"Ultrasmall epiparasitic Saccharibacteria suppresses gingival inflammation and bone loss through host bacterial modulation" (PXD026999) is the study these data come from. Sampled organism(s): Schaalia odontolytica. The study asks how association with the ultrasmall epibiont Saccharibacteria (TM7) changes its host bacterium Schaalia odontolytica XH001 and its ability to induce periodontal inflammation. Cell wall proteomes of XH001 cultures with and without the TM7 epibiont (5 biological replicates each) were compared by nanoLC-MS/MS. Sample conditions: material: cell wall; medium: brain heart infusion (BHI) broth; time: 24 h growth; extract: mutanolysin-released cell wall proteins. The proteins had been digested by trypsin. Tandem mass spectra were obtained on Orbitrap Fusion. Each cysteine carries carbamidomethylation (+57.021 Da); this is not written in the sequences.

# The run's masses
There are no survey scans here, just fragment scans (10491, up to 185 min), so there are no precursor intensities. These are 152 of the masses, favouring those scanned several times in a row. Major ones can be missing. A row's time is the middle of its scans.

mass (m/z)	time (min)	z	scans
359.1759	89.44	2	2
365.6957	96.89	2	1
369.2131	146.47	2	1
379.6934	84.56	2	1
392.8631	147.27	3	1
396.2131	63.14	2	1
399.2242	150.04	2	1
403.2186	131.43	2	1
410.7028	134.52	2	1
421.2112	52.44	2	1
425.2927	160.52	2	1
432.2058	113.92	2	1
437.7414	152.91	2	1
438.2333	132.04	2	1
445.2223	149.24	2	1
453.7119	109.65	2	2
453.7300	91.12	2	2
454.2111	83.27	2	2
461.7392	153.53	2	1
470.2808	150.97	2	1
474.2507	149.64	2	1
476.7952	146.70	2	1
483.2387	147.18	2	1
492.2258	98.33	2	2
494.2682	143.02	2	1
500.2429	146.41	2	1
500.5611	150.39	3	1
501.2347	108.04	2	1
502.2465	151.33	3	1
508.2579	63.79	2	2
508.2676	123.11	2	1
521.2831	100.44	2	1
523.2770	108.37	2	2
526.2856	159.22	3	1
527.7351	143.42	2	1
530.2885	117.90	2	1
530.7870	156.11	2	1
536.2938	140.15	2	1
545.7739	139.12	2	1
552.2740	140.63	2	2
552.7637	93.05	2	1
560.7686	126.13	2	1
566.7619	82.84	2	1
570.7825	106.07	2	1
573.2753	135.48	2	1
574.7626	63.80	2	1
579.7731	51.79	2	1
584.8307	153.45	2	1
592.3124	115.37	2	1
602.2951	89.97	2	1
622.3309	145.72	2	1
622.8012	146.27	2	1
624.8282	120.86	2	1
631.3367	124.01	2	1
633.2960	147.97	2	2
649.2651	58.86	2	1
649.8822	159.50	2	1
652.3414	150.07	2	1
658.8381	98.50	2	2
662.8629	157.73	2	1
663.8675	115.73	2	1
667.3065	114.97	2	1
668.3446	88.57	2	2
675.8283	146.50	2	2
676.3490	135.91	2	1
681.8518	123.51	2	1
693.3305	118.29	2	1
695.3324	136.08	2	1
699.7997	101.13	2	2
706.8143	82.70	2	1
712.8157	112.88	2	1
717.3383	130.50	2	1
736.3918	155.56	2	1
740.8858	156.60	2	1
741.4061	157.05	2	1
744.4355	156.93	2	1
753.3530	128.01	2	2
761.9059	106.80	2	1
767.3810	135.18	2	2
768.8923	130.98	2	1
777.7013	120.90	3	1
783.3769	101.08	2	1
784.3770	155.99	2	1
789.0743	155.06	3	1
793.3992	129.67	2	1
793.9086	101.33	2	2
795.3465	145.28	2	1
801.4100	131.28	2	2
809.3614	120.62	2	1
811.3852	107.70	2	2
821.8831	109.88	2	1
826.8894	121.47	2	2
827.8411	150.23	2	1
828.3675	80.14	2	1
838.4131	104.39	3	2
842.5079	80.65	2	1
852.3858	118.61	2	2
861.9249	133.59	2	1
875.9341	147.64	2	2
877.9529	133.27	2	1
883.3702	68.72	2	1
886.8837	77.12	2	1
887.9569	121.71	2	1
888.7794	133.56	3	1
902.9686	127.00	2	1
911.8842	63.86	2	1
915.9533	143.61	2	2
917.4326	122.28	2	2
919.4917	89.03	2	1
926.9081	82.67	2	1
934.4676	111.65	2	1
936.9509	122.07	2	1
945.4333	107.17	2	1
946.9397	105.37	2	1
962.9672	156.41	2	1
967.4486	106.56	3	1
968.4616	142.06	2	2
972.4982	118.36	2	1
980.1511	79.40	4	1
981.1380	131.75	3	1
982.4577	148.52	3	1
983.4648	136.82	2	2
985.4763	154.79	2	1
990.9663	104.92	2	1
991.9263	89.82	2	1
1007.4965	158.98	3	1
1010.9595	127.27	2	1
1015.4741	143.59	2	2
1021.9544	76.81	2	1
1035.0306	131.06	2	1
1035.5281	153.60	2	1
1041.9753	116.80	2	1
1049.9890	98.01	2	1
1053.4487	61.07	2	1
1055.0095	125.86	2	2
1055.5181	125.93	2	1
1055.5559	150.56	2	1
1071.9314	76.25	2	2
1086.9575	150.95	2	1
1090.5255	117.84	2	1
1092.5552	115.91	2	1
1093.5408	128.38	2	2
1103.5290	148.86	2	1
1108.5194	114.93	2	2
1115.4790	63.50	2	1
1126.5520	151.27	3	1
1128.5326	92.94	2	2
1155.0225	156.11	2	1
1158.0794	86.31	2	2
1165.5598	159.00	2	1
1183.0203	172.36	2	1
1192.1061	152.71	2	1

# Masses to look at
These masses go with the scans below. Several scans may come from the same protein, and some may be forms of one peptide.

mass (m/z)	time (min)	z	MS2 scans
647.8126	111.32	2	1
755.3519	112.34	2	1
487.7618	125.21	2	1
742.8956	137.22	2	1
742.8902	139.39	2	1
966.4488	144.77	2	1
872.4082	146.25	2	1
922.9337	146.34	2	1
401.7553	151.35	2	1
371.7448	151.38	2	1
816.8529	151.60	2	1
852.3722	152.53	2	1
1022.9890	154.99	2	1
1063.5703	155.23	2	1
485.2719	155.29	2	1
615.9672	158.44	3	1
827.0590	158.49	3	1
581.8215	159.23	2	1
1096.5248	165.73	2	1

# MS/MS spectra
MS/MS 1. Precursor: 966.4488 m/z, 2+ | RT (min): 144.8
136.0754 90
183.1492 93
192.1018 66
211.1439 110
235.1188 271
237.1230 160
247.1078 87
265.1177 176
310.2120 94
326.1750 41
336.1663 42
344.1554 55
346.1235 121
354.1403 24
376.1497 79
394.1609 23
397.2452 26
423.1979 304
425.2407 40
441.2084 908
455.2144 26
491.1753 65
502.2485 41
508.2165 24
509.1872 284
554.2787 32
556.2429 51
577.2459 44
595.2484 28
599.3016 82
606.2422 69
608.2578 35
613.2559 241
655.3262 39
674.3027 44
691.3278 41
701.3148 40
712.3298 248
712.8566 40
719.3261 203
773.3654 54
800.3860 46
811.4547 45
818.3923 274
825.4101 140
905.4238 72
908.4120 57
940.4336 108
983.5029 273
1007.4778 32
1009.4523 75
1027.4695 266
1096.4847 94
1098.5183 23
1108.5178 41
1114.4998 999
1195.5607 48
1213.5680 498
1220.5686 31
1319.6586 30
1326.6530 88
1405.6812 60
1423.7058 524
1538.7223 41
Fragment matches:
136.0754: immonium Y
183.1492: PI-CO internal
211.1439: PI internal
235.1188: PH internal
237.1230: a2
247.1078: b2-H2O
265.1177: b2
310.2120: PIV internal
336.1663: PHT internal
344.1554: y3
346.1235: TED internal
376.1497: b3-H2O
394.1609: b3
397.2452: PIVS internal
423.1979: y4-H2O
425.2407: DPIV internal
441.2084: y4
455.2144: EDPI internal
491.1753: b4-H2O
509.1872: b4
595.2484: y6-H2O
599.3016: PIVSSD internal
606.2422: b5
613.2559: y6
691.3278: a6
701.3148: b6-H2O
712.3298: y7
719.3261: b6
800.3860: b7-H2O
818.3923: b7
825.4101: y8
905.4238: b8
940.4336: y9
1009.4523: y10-H2O
1027.4695: y10
1096.4847: y11-H2O
1114.4998: y11
1195.5607: y12-H2O
1213.5680: y12
1220.5686: b11
1326.6530: y13
1423.7058: y14
1538.7223: y15
Possible peptides:
* YTEDPIVSSDIVGDPHTS (confidence 99%)

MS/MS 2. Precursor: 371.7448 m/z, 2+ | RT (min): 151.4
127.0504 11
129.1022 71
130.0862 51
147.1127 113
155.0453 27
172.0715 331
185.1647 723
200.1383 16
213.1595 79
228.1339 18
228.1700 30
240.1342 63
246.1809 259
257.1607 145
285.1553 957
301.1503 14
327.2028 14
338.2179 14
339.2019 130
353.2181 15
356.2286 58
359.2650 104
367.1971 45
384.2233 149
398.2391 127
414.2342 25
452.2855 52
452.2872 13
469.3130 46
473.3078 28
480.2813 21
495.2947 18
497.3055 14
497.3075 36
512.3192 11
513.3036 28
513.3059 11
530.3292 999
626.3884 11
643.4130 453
Fragment matches:
129.1022: y1-H2O
130.0862: y1-NH3
147.1127: y1
172.0715: GN internal
185.1647: a2
200.1383: NL-CO internal
213.1595: b2
228.1339: NL internal
228.1700: y2-H2O
246.1809: y2
285.1553: IGN internal
327.2028: NLV internal
356.2286: a4
359.2650: y3
367.1971: b4-NH3
384.2233: b4
398.2391: IGNL internal
469.3130: a5
473.3078: y4
480.2813: b5-NH3
497.3075: b5
513.3036: y5-NH3
530.3292: y5
626.3884: y6-NH3
643.4130: y6
Possible peptides:
* VIGNLVK (confidence 98%)

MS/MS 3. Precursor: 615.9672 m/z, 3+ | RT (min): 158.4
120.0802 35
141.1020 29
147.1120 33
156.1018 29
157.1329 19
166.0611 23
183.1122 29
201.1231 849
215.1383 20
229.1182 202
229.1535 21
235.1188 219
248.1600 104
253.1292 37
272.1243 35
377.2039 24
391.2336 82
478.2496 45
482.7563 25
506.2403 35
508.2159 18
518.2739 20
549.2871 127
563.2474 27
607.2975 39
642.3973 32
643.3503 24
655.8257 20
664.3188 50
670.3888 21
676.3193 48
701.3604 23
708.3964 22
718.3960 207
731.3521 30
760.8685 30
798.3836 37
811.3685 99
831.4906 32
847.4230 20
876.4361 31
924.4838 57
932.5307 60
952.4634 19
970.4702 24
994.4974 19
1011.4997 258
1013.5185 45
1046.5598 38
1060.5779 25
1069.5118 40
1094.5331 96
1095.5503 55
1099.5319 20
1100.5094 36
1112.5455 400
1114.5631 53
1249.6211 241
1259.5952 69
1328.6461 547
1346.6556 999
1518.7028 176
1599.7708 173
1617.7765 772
Fragment matches:
120.0802: immonium F
147.1120: y1
201.1231: a2
229.1182: b2
235.1188: PH internal
248.1600: y2
272.1243: VGD internal
377.2039: y3
478.2496: y4
549.2871: y5
664.3188: y6
731.3521: y13++
1011.4997: y9
1094.5331: y10-H2O
1112.5455: y10
1328.6461: y12-H2O
1346.6556: y12
1518.7028: y14
1599.7708: y15-H2O
1617.7765: y15
Possible peptides:
* DIVGDPHTSIFDATETK (confidence 99%)

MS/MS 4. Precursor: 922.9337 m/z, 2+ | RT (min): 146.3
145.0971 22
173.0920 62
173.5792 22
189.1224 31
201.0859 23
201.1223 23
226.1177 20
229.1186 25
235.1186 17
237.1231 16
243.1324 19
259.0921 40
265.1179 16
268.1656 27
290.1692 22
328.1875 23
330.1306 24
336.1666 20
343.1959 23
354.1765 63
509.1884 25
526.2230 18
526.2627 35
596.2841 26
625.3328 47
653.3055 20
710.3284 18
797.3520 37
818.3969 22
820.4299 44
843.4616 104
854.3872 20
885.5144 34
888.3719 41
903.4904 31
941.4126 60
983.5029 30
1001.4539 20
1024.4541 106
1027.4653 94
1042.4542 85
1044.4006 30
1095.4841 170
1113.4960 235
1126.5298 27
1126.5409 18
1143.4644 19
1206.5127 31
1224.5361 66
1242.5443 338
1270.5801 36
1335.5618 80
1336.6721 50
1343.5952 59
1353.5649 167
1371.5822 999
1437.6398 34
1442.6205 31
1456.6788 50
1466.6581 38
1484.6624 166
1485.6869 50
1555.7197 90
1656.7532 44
Compared with scan 1, the neutral mass is about 87.03 Da lighter. Shared peaks include that scan's b2, b4 and b7. Shifted by that mass: that scan's y4 to 354.1765 (y3 here), y6 to 526.2230 (y5 here), y11 to 1027.4653 (y10 here), y12 to 1126.5409 (y11 here), y14 to 1336.6721 (y13 here).
Fragment matches:
237.1231: a2
265.1179: b2
336.1666: y3-H2O
354.1765: y3
509.1884: b4
526.2230: y5
818.3969: b7
854.3872: b16-H2O++
1027.4653: y10
1126.5409: y11
1336.6721: y13
Possible peptides:
* YTEDPIVSSDIVGDPHT (confidence 90%)

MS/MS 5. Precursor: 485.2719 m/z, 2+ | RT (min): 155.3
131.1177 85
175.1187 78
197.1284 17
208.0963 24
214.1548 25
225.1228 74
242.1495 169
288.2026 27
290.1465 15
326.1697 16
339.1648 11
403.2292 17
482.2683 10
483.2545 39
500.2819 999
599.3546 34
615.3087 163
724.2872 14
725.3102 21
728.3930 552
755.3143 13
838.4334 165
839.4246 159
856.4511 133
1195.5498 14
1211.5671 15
Fragment matches:
175.1187: y1
214.1548: a2
225.1228: b2-NH3
242.1495: b2
290.1465: y2
326.1697: LDP internal
403.2292: y3
482.2683: y4-H2O
483.2545: y4-NH3
500.2819: y4
615.3087: y5
728.3930: y6
838.4334: y7-H2O
839.4246: y7-NH3
856.4511: y7
Possible peptides:
* IQLDPLDR (confidence 99%)

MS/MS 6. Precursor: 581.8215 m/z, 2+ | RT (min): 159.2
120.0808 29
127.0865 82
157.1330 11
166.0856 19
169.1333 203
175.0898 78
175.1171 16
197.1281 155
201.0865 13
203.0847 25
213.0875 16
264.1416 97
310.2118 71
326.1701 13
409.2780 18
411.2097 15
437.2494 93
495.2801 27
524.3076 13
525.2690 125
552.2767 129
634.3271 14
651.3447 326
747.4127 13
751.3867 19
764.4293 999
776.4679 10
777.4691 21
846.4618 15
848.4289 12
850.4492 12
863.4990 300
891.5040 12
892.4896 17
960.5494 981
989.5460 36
Fragment matches:
169.1333: PV-CO internal
175.0898: a2
175.1171: y1
197.1281: PV internal
203.0847: b2
310.2118: PVL internal
409.2780: PVLV internal
437.2494: y3
524.3076: PVLVD internal
552.2767: y4
651.3447: y5
764.4293: y6
863.4990: y7
960.5494: y8
Possible peptides:
* AMPVLVDYVR (confidence 99%)

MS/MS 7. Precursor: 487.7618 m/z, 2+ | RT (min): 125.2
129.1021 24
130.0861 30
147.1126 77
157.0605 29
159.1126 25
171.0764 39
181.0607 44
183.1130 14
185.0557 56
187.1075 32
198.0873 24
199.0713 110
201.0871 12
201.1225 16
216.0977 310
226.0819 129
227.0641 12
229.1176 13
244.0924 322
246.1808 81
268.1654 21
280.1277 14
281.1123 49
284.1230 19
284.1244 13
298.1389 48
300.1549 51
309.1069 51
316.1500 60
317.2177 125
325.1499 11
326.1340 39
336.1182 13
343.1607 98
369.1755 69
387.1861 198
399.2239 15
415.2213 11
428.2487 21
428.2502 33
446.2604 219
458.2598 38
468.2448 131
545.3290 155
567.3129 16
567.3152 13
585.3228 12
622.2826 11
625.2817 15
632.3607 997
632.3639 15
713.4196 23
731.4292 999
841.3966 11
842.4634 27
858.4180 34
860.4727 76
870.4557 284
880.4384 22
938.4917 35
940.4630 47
Fragment matches:
129.1021: y1-H2O
130.0861: y1-NH3
147.1126: y1
159.1126: VS-CO internal
187.1075: VS internal
201.0871: EA internal
201.1225: EV-CO internal
216.0977: a2
226.0819: b2-H2O
227.0641: b2-NH3
229.1176: EV internal
244.0924: b2
246.1808: y2
298.1389: EVS-H2O internal
300.1549: VEA internal
316.1500: EVS internal
317.2177: y3
325.1499: b3-H2O
326.1340: b3-NH3
343.1607: b3
387.1861: SVEA internal
399.2239: VEAV internal
415.2213: EVSV internal
428.2502: y4-H2O
446.2604: y4
545.3290: y5
632.3607: y6
713.4196: y7-H2O
731.4292: y7
842.4634: y8-H2O
860.4727: y8
Possible peptides:
* NEVSVEAVK (confidence 99%)

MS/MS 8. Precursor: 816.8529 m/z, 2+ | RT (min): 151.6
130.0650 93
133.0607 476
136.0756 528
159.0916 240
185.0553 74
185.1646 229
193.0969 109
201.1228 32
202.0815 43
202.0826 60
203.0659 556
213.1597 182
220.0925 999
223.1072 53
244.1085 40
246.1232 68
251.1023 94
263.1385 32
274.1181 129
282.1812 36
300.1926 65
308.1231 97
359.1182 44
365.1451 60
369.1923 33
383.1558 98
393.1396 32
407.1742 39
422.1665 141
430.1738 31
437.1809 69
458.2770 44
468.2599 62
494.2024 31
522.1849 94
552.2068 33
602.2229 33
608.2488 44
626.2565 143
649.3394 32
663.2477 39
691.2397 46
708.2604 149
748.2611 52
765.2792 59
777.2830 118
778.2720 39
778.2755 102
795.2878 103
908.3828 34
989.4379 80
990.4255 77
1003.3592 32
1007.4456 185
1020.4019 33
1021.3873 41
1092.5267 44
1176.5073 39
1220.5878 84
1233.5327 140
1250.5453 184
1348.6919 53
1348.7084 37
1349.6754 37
Fragment matches:
133.0607: y1
136.0756: immonium Y
159.0916: immonium W
185.1646: a2
201.1228: LS internal
202.0826: y2-H2O
203.0659: y2-NH3
213.1597: b2
220.0925: y2
223.1072: YS-CO internal
244.1085: WG internal
246.1232: SW-CO internal
251.1023: YS internal
274.1181: SW internal
282.1812: b3-H2O
300.1926: b3
308.1231: GYS internal
359.1182: DNE internal
365.1451: y3-H2O
383.1558: y3
393.1396: YDN internal
407.1742: WGY internal
422.1665: y4-H2O
430.1738: NEW internal
437.1809: SWY internal
468.2599: b4-H2O
494.2024: WGYS internal
522.1849: YDNE internal
552.2068: SWYD internal
608.2488: y5-H2O
626.2565: y5
649.3394: b5
989.4379: b8-H2O
990.4255: b8-NH3
1007.4456: b8
1176.5073: b9-NH3
1250.5453: b10
Possible peptides:
* VLSWYDNEWGYSN (confidence 99%)

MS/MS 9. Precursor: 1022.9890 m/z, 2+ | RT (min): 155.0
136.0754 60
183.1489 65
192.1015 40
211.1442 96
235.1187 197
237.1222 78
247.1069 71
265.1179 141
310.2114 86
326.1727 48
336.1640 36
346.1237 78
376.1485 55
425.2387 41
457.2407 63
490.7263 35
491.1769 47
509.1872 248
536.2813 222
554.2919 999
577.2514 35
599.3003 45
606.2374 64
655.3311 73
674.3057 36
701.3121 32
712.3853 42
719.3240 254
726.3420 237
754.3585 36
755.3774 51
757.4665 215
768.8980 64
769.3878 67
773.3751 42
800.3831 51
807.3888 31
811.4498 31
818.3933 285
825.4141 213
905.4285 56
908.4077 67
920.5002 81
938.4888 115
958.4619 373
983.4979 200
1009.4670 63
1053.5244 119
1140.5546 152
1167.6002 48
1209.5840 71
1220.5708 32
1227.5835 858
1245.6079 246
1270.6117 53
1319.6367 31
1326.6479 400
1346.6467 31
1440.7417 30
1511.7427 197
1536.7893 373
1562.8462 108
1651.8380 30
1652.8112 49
Against scan 1, the neutral mass is about 113.08 Da heavier. The peaks in common include scan 1's b2, b4, b5, b6, b7, b8 and b11. Shifted by that mass: scan 1's y3 to 457.2407 (y4 here), y4 to 554.2919 (y5 here), y6 to 726.3420 (y7 here), y7 to 825.4141 (y8 here), y8 to 938.4888 (y9 here).
Fragment matches:
136.0754: immonium Y
183.1489: PI-CO internal
211.1442: PI internal
235.1187: PH internal
237.1222: a2
247.1069: b2-H2O
265.1179: b2
310.2114: PIV internal
326.1727: DPI internal
336.1640: PHT internal
346.1237: TED internal
376.1485: b3-H2O
425.2387: DPIV internal
457.2407: y4
491.1769: b4-H2O
509.1872: b4
536.2813: y5-H2O
554.2919: y5
599.3003: PIVSSD internal
606.2374: b5
701.3121: b6-H2O
719.3240: b6
726.3420: y7
768.8980: y15++
800.3831: b7-H2O
818.3933: b7
825.4141: y8
905.4285: b8
938.4888: y9
1053.5244: y10
1140.5546: y11
1209.5840: y12-H2O
1220.5708: b11
1227.5835: y12
1319.6367: b12
1326.6479: y13
1536.7893: y15
Possible peptides:
* YTEDPIVSSDIVGDPHTSI (confidence 99%)

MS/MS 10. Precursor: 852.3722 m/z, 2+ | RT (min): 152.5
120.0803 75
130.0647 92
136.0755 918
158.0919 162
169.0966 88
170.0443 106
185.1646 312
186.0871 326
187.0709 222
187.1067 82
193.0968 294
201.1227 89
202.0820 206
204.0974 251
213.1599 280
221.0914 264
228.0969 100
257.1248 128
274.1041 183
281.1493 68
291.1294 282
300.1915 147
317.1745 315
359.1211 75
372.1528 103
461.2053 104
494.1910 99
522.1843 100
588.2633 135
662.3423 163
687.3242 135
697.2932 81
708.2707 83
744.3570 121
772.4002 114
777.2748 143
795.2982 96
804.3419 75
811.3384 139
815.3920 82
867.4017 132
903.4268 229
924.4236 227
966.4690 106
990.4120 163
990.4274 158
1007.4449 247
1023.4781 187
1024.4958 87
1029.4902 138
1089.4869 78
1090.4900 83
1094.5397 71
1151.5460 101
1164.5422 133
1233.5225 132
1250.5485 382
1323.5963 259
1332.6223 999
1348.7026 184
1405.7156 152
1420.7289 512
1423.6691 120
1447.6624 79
Against scan 8, the neutral mass is about 71.04 Da heavier. Recurring here: that scan's b2, b3, b8 and b10. Shifted by that mass: scan 8's y1 to 204.0974 (y2 here), y2 to 291.1294 (y3 here), y5 to 697.2932 (y6 here).
Fragment matches:
136.0755: immonium Y
185.1646: a2
186.0871: y2-H2O
187.0709: y2-NH3
204.0974: y2
213.1599: b2
274.1041: y3-NH3
291.1294: y3
300.1915: b3
359.1211: DNE internal
494.1910: y5-NH3
522.1843: YDNE internal
697.2932: y6
990.4274: b8-NH3
1007.4449: b8
1233.5225: b10-NH3
1250.5485: b10
Possible peptides:
* VLSWYDNEWGYSNA (confidence 90%)

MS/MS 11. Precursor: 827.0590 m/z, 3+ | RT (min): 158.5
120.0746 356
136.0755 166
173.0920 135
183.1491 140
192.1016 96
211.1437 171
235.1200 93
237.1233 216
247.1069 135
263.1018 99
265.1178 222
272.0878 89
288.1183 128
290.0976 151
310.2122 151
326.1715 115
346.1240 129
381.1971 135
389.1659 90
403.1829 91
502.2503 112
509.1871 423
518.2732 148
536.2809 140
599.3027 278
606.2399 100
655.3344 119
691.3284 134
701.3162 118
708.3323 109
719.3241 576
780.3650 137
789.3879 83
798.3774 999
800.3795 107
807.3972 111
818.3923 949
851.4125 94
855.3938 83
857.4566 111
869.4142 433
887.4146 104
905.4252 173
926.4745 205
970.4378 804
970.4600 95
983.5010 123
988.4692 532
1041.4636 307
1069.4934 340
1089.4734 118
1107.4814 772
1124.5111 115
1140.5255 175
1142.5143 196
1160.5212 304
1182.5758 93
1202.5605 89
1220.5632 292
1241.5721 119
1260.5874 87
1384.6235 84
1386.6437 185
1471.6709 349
Relative to scan 9, this peptide measures about 434.19 Da heavier. Shared peaks include scan 9's b2, b4, b5, b6, b7, b8 and b11. Shifted by that mass: that scan's y5 to 988.4692 (y9 here), y7 to 1160.5212 (y11 here).
Fragment matches:
136.0755: immonium Y
173.0920: y2-H2O
183.1491: PI-CO internal
211.1437: PI internal
235.1200: PH internal
237.1233: a2
247.1069: b2-H2O
263.1018: FD internal
265.1178: b2
272.0878: SSD-H2O internal
288.1183: y3-H2O
290.0976: SSD internal
310.2122: PIV internal
326.1715: DPI internal
346.1240: TED internal
389.1659: VSSD internal
403.1829: SSDI internal
509.1871: b4
536.2809: PHTSI internal
599.3027: PIVSSD internal
606.2399: b5
691.3284: a6
701.3162: b6-H2O
719.3241: b6
800.3795: b7-H2O
818.3923: b7
887.4146: b8-H2O
905.4252: b8
970.4600: y9-H2O
988.4692: y9
1089.4734: b10-H2O
1107.4814: b10
1142.5143: y11-H2O
1160.5212: y11
1202.5605: b11-H2O
1220.5632: b11
1241.5721: y12-H2O
Possible peptides:
* YTEDPIVSSDIVGDPHTSIFDAT (confidence 90%)

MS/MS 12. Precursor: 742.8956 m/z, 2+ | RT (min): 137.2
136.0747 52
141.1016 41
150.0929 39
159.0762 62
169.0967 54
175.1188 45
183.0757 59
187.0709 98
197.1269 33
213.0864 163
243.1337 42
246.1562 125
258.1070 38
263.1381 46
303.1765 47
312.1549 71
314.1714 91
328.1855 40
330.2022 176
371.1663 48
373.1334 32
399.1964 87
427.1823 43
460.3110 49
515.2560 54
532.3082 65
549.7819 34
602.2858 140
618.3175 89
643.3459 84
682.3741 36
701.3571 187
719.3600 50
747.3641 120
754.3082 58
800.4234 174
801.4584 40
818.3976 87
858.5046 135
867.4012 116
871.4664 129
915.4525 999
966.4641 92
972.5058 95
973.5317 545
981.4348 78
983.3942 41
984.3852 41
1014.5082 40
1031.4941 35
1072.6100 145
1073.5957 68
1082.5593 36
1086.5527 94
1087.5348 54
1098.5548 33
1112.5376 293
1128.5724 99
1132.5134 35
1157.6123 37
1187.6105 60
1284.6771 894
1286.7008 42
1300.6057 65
Fragment matches:
175.1188: y1
303.1765: y3
328.1855: b3
515.2560: y5
602.2858: y6
701.3571: y7
800.4234: y8
871.4664: y9
972.5058: y10
1086.5527: y11
Possible peptides:
* VDLANTAVVSPDAGR (confidence 90%)

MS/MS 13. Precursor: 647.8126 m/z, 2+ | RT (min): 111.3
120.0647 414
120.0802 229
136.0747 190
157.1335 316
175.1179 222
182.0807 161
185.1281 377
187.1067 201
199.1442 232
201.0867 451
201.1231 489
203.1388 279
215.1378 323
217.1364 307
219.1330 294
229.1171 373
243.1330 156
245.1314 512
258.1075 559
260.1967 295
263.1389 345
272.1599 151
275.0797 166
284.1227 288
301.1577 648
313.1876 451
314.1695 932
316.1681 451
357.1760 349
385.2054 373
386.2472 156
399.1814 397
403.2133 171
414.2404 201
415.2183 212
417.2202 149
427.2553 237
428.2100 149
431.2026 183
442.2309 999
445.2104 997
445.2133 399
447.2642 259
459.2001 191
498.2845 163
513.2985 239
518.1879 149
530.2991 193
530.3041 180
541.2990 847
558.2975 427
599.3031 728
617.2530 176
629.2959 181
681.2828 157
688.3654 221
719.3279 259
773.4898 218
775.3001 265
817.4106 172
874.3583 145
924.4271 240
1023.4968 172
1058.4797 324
Fragment matches:
120.0647: y1
120.0802: immonium F
157.1335: a2
185.1281: b2
201.1231: y2-H2O
219.1330: y2
313.1876: b3
357.1760: QEV internal
442.2309: b4
541.2990: b5
688.3654: b6
817.4106: b7
1058.4797: b10-H2O
Possible peptides:
* AIQEVFEDGSVT (confidence 99%)

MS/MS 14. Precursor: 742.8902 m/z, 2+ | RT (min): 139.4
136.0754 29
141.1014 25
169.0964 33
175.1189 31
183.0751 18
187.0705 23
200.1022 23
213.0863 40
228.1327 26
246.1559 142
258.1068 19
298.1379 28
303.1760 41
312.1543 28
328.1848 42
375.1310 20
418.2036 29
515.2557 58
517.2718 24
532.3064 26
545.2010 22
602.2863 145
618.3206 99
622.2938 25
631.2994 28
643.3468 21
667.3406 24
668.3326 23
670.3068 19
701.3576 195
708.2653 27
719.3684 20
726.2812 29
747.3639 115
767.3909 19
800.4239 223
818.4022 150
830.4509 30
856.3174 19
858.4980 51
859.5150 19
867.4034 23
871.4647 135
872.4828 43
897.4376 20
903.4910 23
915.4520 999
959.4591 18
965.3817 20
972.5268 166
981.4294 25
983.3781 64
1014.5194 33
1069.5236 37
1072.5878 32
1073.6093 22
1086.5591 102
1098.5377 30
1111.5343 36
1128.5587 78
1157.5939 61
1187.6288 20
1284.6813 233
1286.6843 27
The same precursor as scan 12, but 2 min later. Shared peaks include scan 12's y3, y5, y6, y7, y8, y9, y10 and y11.
Fragment matches:
175.1189: y1
303.1760: y3
328.1848: b3
418.2036: y4
515.2557: y5
602.2863: y6
667.3406: b7-H2O
668.3326: b7-NH3
701.3576: y7
767.3909: b8-NH3
800.4239: y8
871.4647: y9
972.5268: y10
1069.5236: y11-NH3
1086.5591: y11
1157.5939: y12
Possible peptides:
* VDLANTAVVSPDAGR (confidence 99%)

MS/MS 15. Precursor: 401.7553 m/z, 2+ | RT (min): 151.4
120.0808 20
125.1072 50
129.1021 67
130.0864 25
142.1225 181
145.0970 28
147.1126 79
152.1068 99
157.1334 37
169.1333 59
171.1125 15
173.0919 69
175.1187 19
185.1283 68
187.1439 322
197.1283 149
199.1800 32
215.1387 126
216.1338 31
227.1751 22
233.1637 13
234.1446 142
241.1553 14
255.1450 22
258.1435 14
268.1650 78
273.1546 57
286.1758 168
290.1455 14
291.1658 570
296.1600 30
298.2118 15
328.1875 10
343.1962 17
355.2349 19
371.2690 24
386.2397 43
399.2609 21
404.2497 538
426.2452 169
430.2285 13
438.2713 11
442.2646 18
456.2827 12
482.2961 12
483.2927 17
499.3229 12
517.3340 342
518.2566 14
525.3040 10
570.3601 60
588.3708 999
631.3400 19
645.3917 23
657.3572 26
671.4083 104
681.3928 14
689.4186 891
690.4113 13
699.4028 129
Fragment matches:
129.1021: y1-H2O
130.0864: y1-NH3
145.0970: TA-CO internal
147.1126: y1
157.1334: AL-CO internal
171.1125: IG internal
173.0919: TA internal
185.1283: AL internal
187.1439: a2
197.1283: b2-H2O
199.1800: LI-CO internal
215.1387: b2
216.1338: y2-H2O
227.1751: LI internal
234.1446: y2
258.1435: IGS internal
268.1650: b3-H2O
273.1546: y3-H2O
286.1758: b3
291.1658: y3
298.2118: ALI internal
355.2349: ALIG internal
386.2397: y4-H2O
399.2609: b4
404.2497: y4
499.3229: y5-H2O
517.3340: y5
570.3601: y6-H2O
588.3708: y6
671.4083: y7-H2O
689.4186: y7
Possible peptides:
* LTALIGSK (confidence 99%)

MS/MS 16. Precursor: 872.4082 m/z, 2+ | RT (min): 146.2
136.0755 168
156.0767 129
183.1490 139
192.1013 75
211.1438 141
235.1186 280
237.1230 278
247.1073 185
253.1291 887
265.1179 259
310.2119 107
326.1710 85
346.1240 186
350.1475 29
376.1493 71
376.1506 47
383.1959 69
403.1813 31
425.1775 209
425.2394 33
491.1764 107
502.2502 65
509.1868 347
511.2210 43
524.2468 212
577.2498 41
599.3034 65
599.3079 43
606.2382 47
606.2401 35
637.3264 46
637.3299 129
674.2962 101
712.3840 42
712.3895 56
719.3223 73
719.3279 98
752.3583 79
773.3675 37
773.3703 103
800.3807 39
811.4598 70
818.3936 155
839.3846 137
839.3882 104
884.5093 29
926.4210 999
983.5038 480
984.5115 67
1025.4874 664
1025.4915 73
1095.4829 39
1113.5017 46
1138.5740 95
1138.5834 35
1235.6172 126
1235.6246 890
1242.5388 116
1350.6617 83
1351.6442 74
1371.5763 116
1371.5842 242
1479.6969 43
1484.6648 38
Relative to scan 4, the neutral mass is about 101.05 Da lighter. The peaks in common include scan 4's b2, b4 and b7. Shifted by that mass: that scan's y3 to 253.1291 (y2 here), y5 to 425.1775 (y4 here), y10 to 926.4210 (y9 here), y11 to 1025.4915 (y10 here), y13 to 1235.6246 (y12 here).
Fragment matches:
136.0755: immonium Y
156.0767: y1
183.1490: PI-CO internal
211.1438: PI internal
235.1186: y2-H2O
237.1230: a2
247.1073: b2-H2O
253.1291: y2
265.1179: b2
310.2119: PIV internal
326.1710: DPI internal
346.1240: TED internal
350.1475: y3-H2O
376.1506: b3-H2O
403.1813: SSDI internal
425.1775: y4
425.2394: DPIV internal
491.1764: b4-H2O
509.1868: b4
524.2468: y5
599.3034: PIVSSD internal
606.2401: b5
637.3299: y6
719.3223: b6
752.3583: y7
800.3807: b7-H2O
818.3936: b7
839.3882: y8
926.4210: y9
1025.4915: y10
1138.5740: y11
1235.6246: y12
1350.6617: y13
1479.6969: y14
Possible peptides:
* YTEDPIVSSDIVGDPH (confidence 99%)

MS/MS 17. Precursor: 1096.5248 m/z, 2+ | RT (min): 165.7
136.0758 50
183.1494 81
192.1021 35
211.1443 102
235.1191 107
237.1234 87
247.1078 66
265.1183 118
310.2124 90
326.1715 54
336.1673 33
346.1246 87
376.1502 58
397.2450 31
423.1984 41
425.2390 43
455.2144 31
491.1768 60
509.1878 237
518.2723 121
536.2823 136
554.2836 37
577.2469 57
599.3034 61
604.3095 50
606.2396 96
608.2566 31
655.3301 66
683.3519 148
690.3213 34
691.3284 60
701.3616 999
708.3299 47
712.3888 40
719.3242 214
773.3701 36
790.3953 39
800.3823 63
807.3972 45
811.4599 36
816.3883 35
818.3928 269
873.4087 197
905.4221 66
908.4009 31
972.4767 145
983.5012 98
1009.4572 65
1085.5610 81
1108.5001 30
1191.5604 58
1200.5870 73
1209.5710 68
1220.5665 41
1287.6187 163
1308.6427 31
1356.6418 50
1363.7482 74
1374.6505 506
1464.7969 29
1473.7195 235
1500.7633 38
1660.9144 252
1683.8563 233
Against scan 9, the neutral mass is about 147.07 Da heavier. Shared peaks include that scan's b2, b4, b5, b6, b7, b8 and b11. Moved by the same mass: that scan's y4 to 604.3095 (y5 here), y5 to 701.3616 (y6 here), y7 to 873.4087 (y8 here), y8 to 972.4767 (y9 here), y9 to 1085.5610 (y10 here).
Fragment matches:
136.0758: immonium Y
183.1494: PI-CO internal
211.1443: PI internal
235.1191: PH internal
237.1234: a2
247.1078: b2-H2O
265.1183: b2
310.2124: PIV internal
326.1715: DPI internal
336.1673: PHT internal
346.1246: TED internal
376.1502: b3-H2O
397.2450: PIVS internal
423.1984: PHTS internal
425.2390: DPIV internal
455.2144: EDPI internal
491.1768: b4-H2O
509.1878: b4
536.2823: PHTSI internal
599.3034: PIVSSD internal
604.3095: y5
606.2396: b5
683.3519: y6-H2O
691.3284: a6
701.3616: y6
719.3242: b6
790.3953: a7
800.3823: b7-H2O
816.3883: y7
818.3928: b7
873.4087: y8
905.4221: b8
972.4767: y9
1085.5610: y10
1200.5870: y11
1220.5665: b11
1287.6187: y12
1356.6418: y13-H2O
1374.6505: y13
1473.7195: y14
1683.8563: y16
Possible peptides:
* YTEDPIVSSDIVGDPHTSIF (confidence 99%)

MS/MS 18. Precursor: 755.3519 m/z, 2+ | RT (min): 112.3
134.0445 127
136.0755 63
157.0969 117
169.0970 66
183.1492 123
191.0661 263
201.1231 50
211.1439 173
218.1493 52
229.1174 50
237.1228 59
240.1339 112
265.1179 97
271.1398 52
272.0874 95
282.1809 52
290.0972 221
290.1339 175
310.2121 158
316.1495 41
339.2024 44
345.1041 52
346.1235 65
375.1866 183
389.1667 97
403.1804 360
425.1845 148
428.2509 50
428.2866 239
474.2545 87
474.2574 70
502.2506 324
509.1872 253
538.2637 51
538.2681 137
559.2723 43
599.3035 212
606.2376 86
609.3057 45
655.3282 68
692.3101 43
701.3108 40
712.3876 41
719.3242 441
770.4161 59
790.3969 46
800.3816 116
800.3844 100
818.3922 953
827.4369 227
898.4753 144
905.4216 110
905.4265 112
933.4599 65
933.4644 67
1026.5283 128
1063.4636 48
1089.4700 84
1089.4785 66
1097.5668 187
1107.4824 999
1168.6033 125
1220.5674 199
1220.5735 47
Compared with scan 16, the neutral mass is about 234.11 Da lighter. The peaks in common include that scan's b2, b4, b5, b6 and b7. Shifted by that mass: that scan's y4 to 191.0661 (y2 here), y5 to 290.1339 (y3 here), y9 to 692.3101 (y7 here).
Fragment matches:
134.0445: y1
136.0755: immonium Y
157.0969: VG internal
183.1492: PI-CO internal
191.0661: y2
201.1231: DI-CO internal
211.1439: PI internal
229.1174: DI internal
237.1228: a2
265.1179: b2
272.0874: SSD-H2O internal
290.0972: SSD internal
290.1339: y3
310.2121: PIV internal
316.1495: SDI internal
346.1235: TED internal
389.1667: VSSD internal
403.1804: SSDI internal
509.1872: b4
599.3035: PIVSSD internal
606.2376: b5
692.3101: y7
701.3108: b6-H2O
719.3242: b6
790.3969: a7
800.3816: b7-H2O
818.3922: b7
905.4265: b8
1089.4700: b10-H2O
1107.4824: b10
1220.5674: b11
Possible peptides:
* YTEDPIVSSDIVGD (confidence 99%)

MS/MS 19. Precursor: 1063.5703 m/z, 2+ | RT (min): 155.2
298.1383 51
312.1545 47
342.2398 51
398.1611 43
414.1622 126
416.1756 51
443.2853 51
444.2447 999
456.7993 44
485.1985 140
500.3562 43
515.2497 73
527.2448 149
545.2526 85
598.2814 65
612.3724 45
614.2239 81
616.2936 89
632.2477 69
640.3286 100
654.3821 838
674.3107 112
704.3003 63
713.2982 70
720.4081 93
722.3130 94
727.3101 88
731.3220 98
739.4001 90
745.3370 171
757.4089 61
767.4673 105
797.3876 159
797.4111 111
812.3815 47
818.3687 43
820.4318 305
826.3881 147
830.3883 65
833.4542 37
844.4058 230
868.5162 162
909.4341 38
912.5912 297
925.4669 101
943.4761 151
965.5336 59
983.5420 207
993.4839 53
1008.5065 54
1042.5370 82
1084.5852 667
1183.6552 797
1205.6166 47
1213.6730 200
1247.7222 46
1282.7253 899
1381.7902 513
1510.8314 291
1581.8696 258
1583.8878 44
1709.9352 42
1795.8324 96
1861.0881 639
Fragment matches:
298.1383: PAE internal
312.1545: b3-H2O
444.2447: y4
527.2448: b6-H2O
545.2526: b6
598.2814: b7-H2O
616.2936: b7
654.3821: y6
745.3370: b8
767.4673: y7
826.3881: b9-H2O
844.4058: b9
868.5162: y8
925.4669: b10-H2O
943.4761: b10
965.5336: y9-H2O
983.5420: y9
1042.5370: b11
1084.5852: y10
1183.6552: y11
1282.7253: y12
1381.7902: y13
1510.8314: y14
1581.8696: y15
1709.9352: y17
Possible peptides:
* LSESGAAEVVVTDTLPIPAEK (confidence 99%)

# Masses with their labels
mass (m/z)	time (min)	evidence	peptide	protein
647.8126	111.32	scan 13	AIQEVFEDGSVT	prs
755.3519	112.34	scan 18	YTEDPIVSSDIVGD	Glyceraldehyde-3-phosphate dehydrogenase (A0A0V8RR28)
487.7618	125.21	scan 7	NEVSVEAVK	Glyceraldehyde-3-phosphate dehydrogenase (A0A0V8RR28)
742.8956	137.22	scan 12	VDLANTAVVSPDAGR	prs
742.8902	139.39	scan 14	VDLANTAVVSPDAGR	prs
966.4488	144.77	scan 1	YTEDPIVSSDIVGDPHTS	Glyceraldehyde-3-phosphate dehydrogenase (A0A0V8RR28)
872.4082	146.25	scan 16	YTEDPIVSSDIVGDPH	Glyceraldehyde-3-phosphate dehydrogenase (A0A0V8RR28)
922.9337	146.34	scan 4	YTEDPIVSSDIVGDPHT	Glyceraldehyde-3-phosphate dehydrogenase (A0A0V8RR28)
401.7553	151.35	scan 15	LTALIGSK	Glyceraldehyde-3-phosphate dehydrogenase (A0A0V8RR28)
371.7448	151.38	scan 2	VIGNLVK	Glyceraldehyde-3-phosphate dehydrogenase (A0A0V8RR28)
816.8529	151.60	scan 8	VLSWYDNEWGYSN	Glyceraldehyde-3-phosphate dehydrogenase (A0A0V8RR28)
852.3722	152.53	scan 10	VLSWYDNEWGYSNA	Glyceraldehyde-3-phosphate dehydrogenase (A0A0V8RR28)
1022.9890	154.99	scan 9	YTEDPIVSSDIVGDPHTSI	Glyceraldehyde-3-phosphate dehydrogenase (A0A0V8RR28)
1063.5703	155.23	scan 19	LSESGAAEVVVTDTLPIPAEK	prs
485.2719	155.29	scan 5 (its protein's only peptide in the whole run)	IQLDPLDR	dcd (rests on one peptide)
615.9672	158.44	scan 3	DIVGDPHTSIFDATETK	Glyceraldehyde-3-phosphate dehydrogenase (A0A0V8RR28)
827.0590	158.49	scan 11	YTEDPIVSSDIVGDPHTSIFDAT	Glyceraldehyde-3-phosphate dehydrogenase (A0A0V8RR28)
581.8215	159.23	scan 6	AMPVLVDYVR	prs
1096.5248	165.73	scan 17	YTEDPIVSSDIVGDPHTSIF	Glyceraldehyde-3-phosphate dehydrogenase (A0A0V8RR28)

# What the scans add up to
- Scans 1, 2, 3, 4, 7, 8, 9, 10, 11, 15, 16, 17 and 18: 13 peptides of Glyceraldehyde-3-phosphate dehydrogenase (APY09_07955, A0A0V8RR28). These scans cover residues 251-259, 276-322 and 326-333 of its 335 residues.
- Scans 6, 12, 13, 14 and 19: 4 peptides of Ribose-phosphate pyrophosphokinase (prs, A0A0V8RSJ5). These scans cover residues 155-164, 167-181, 271-291 and 308-319 of its 323 residues.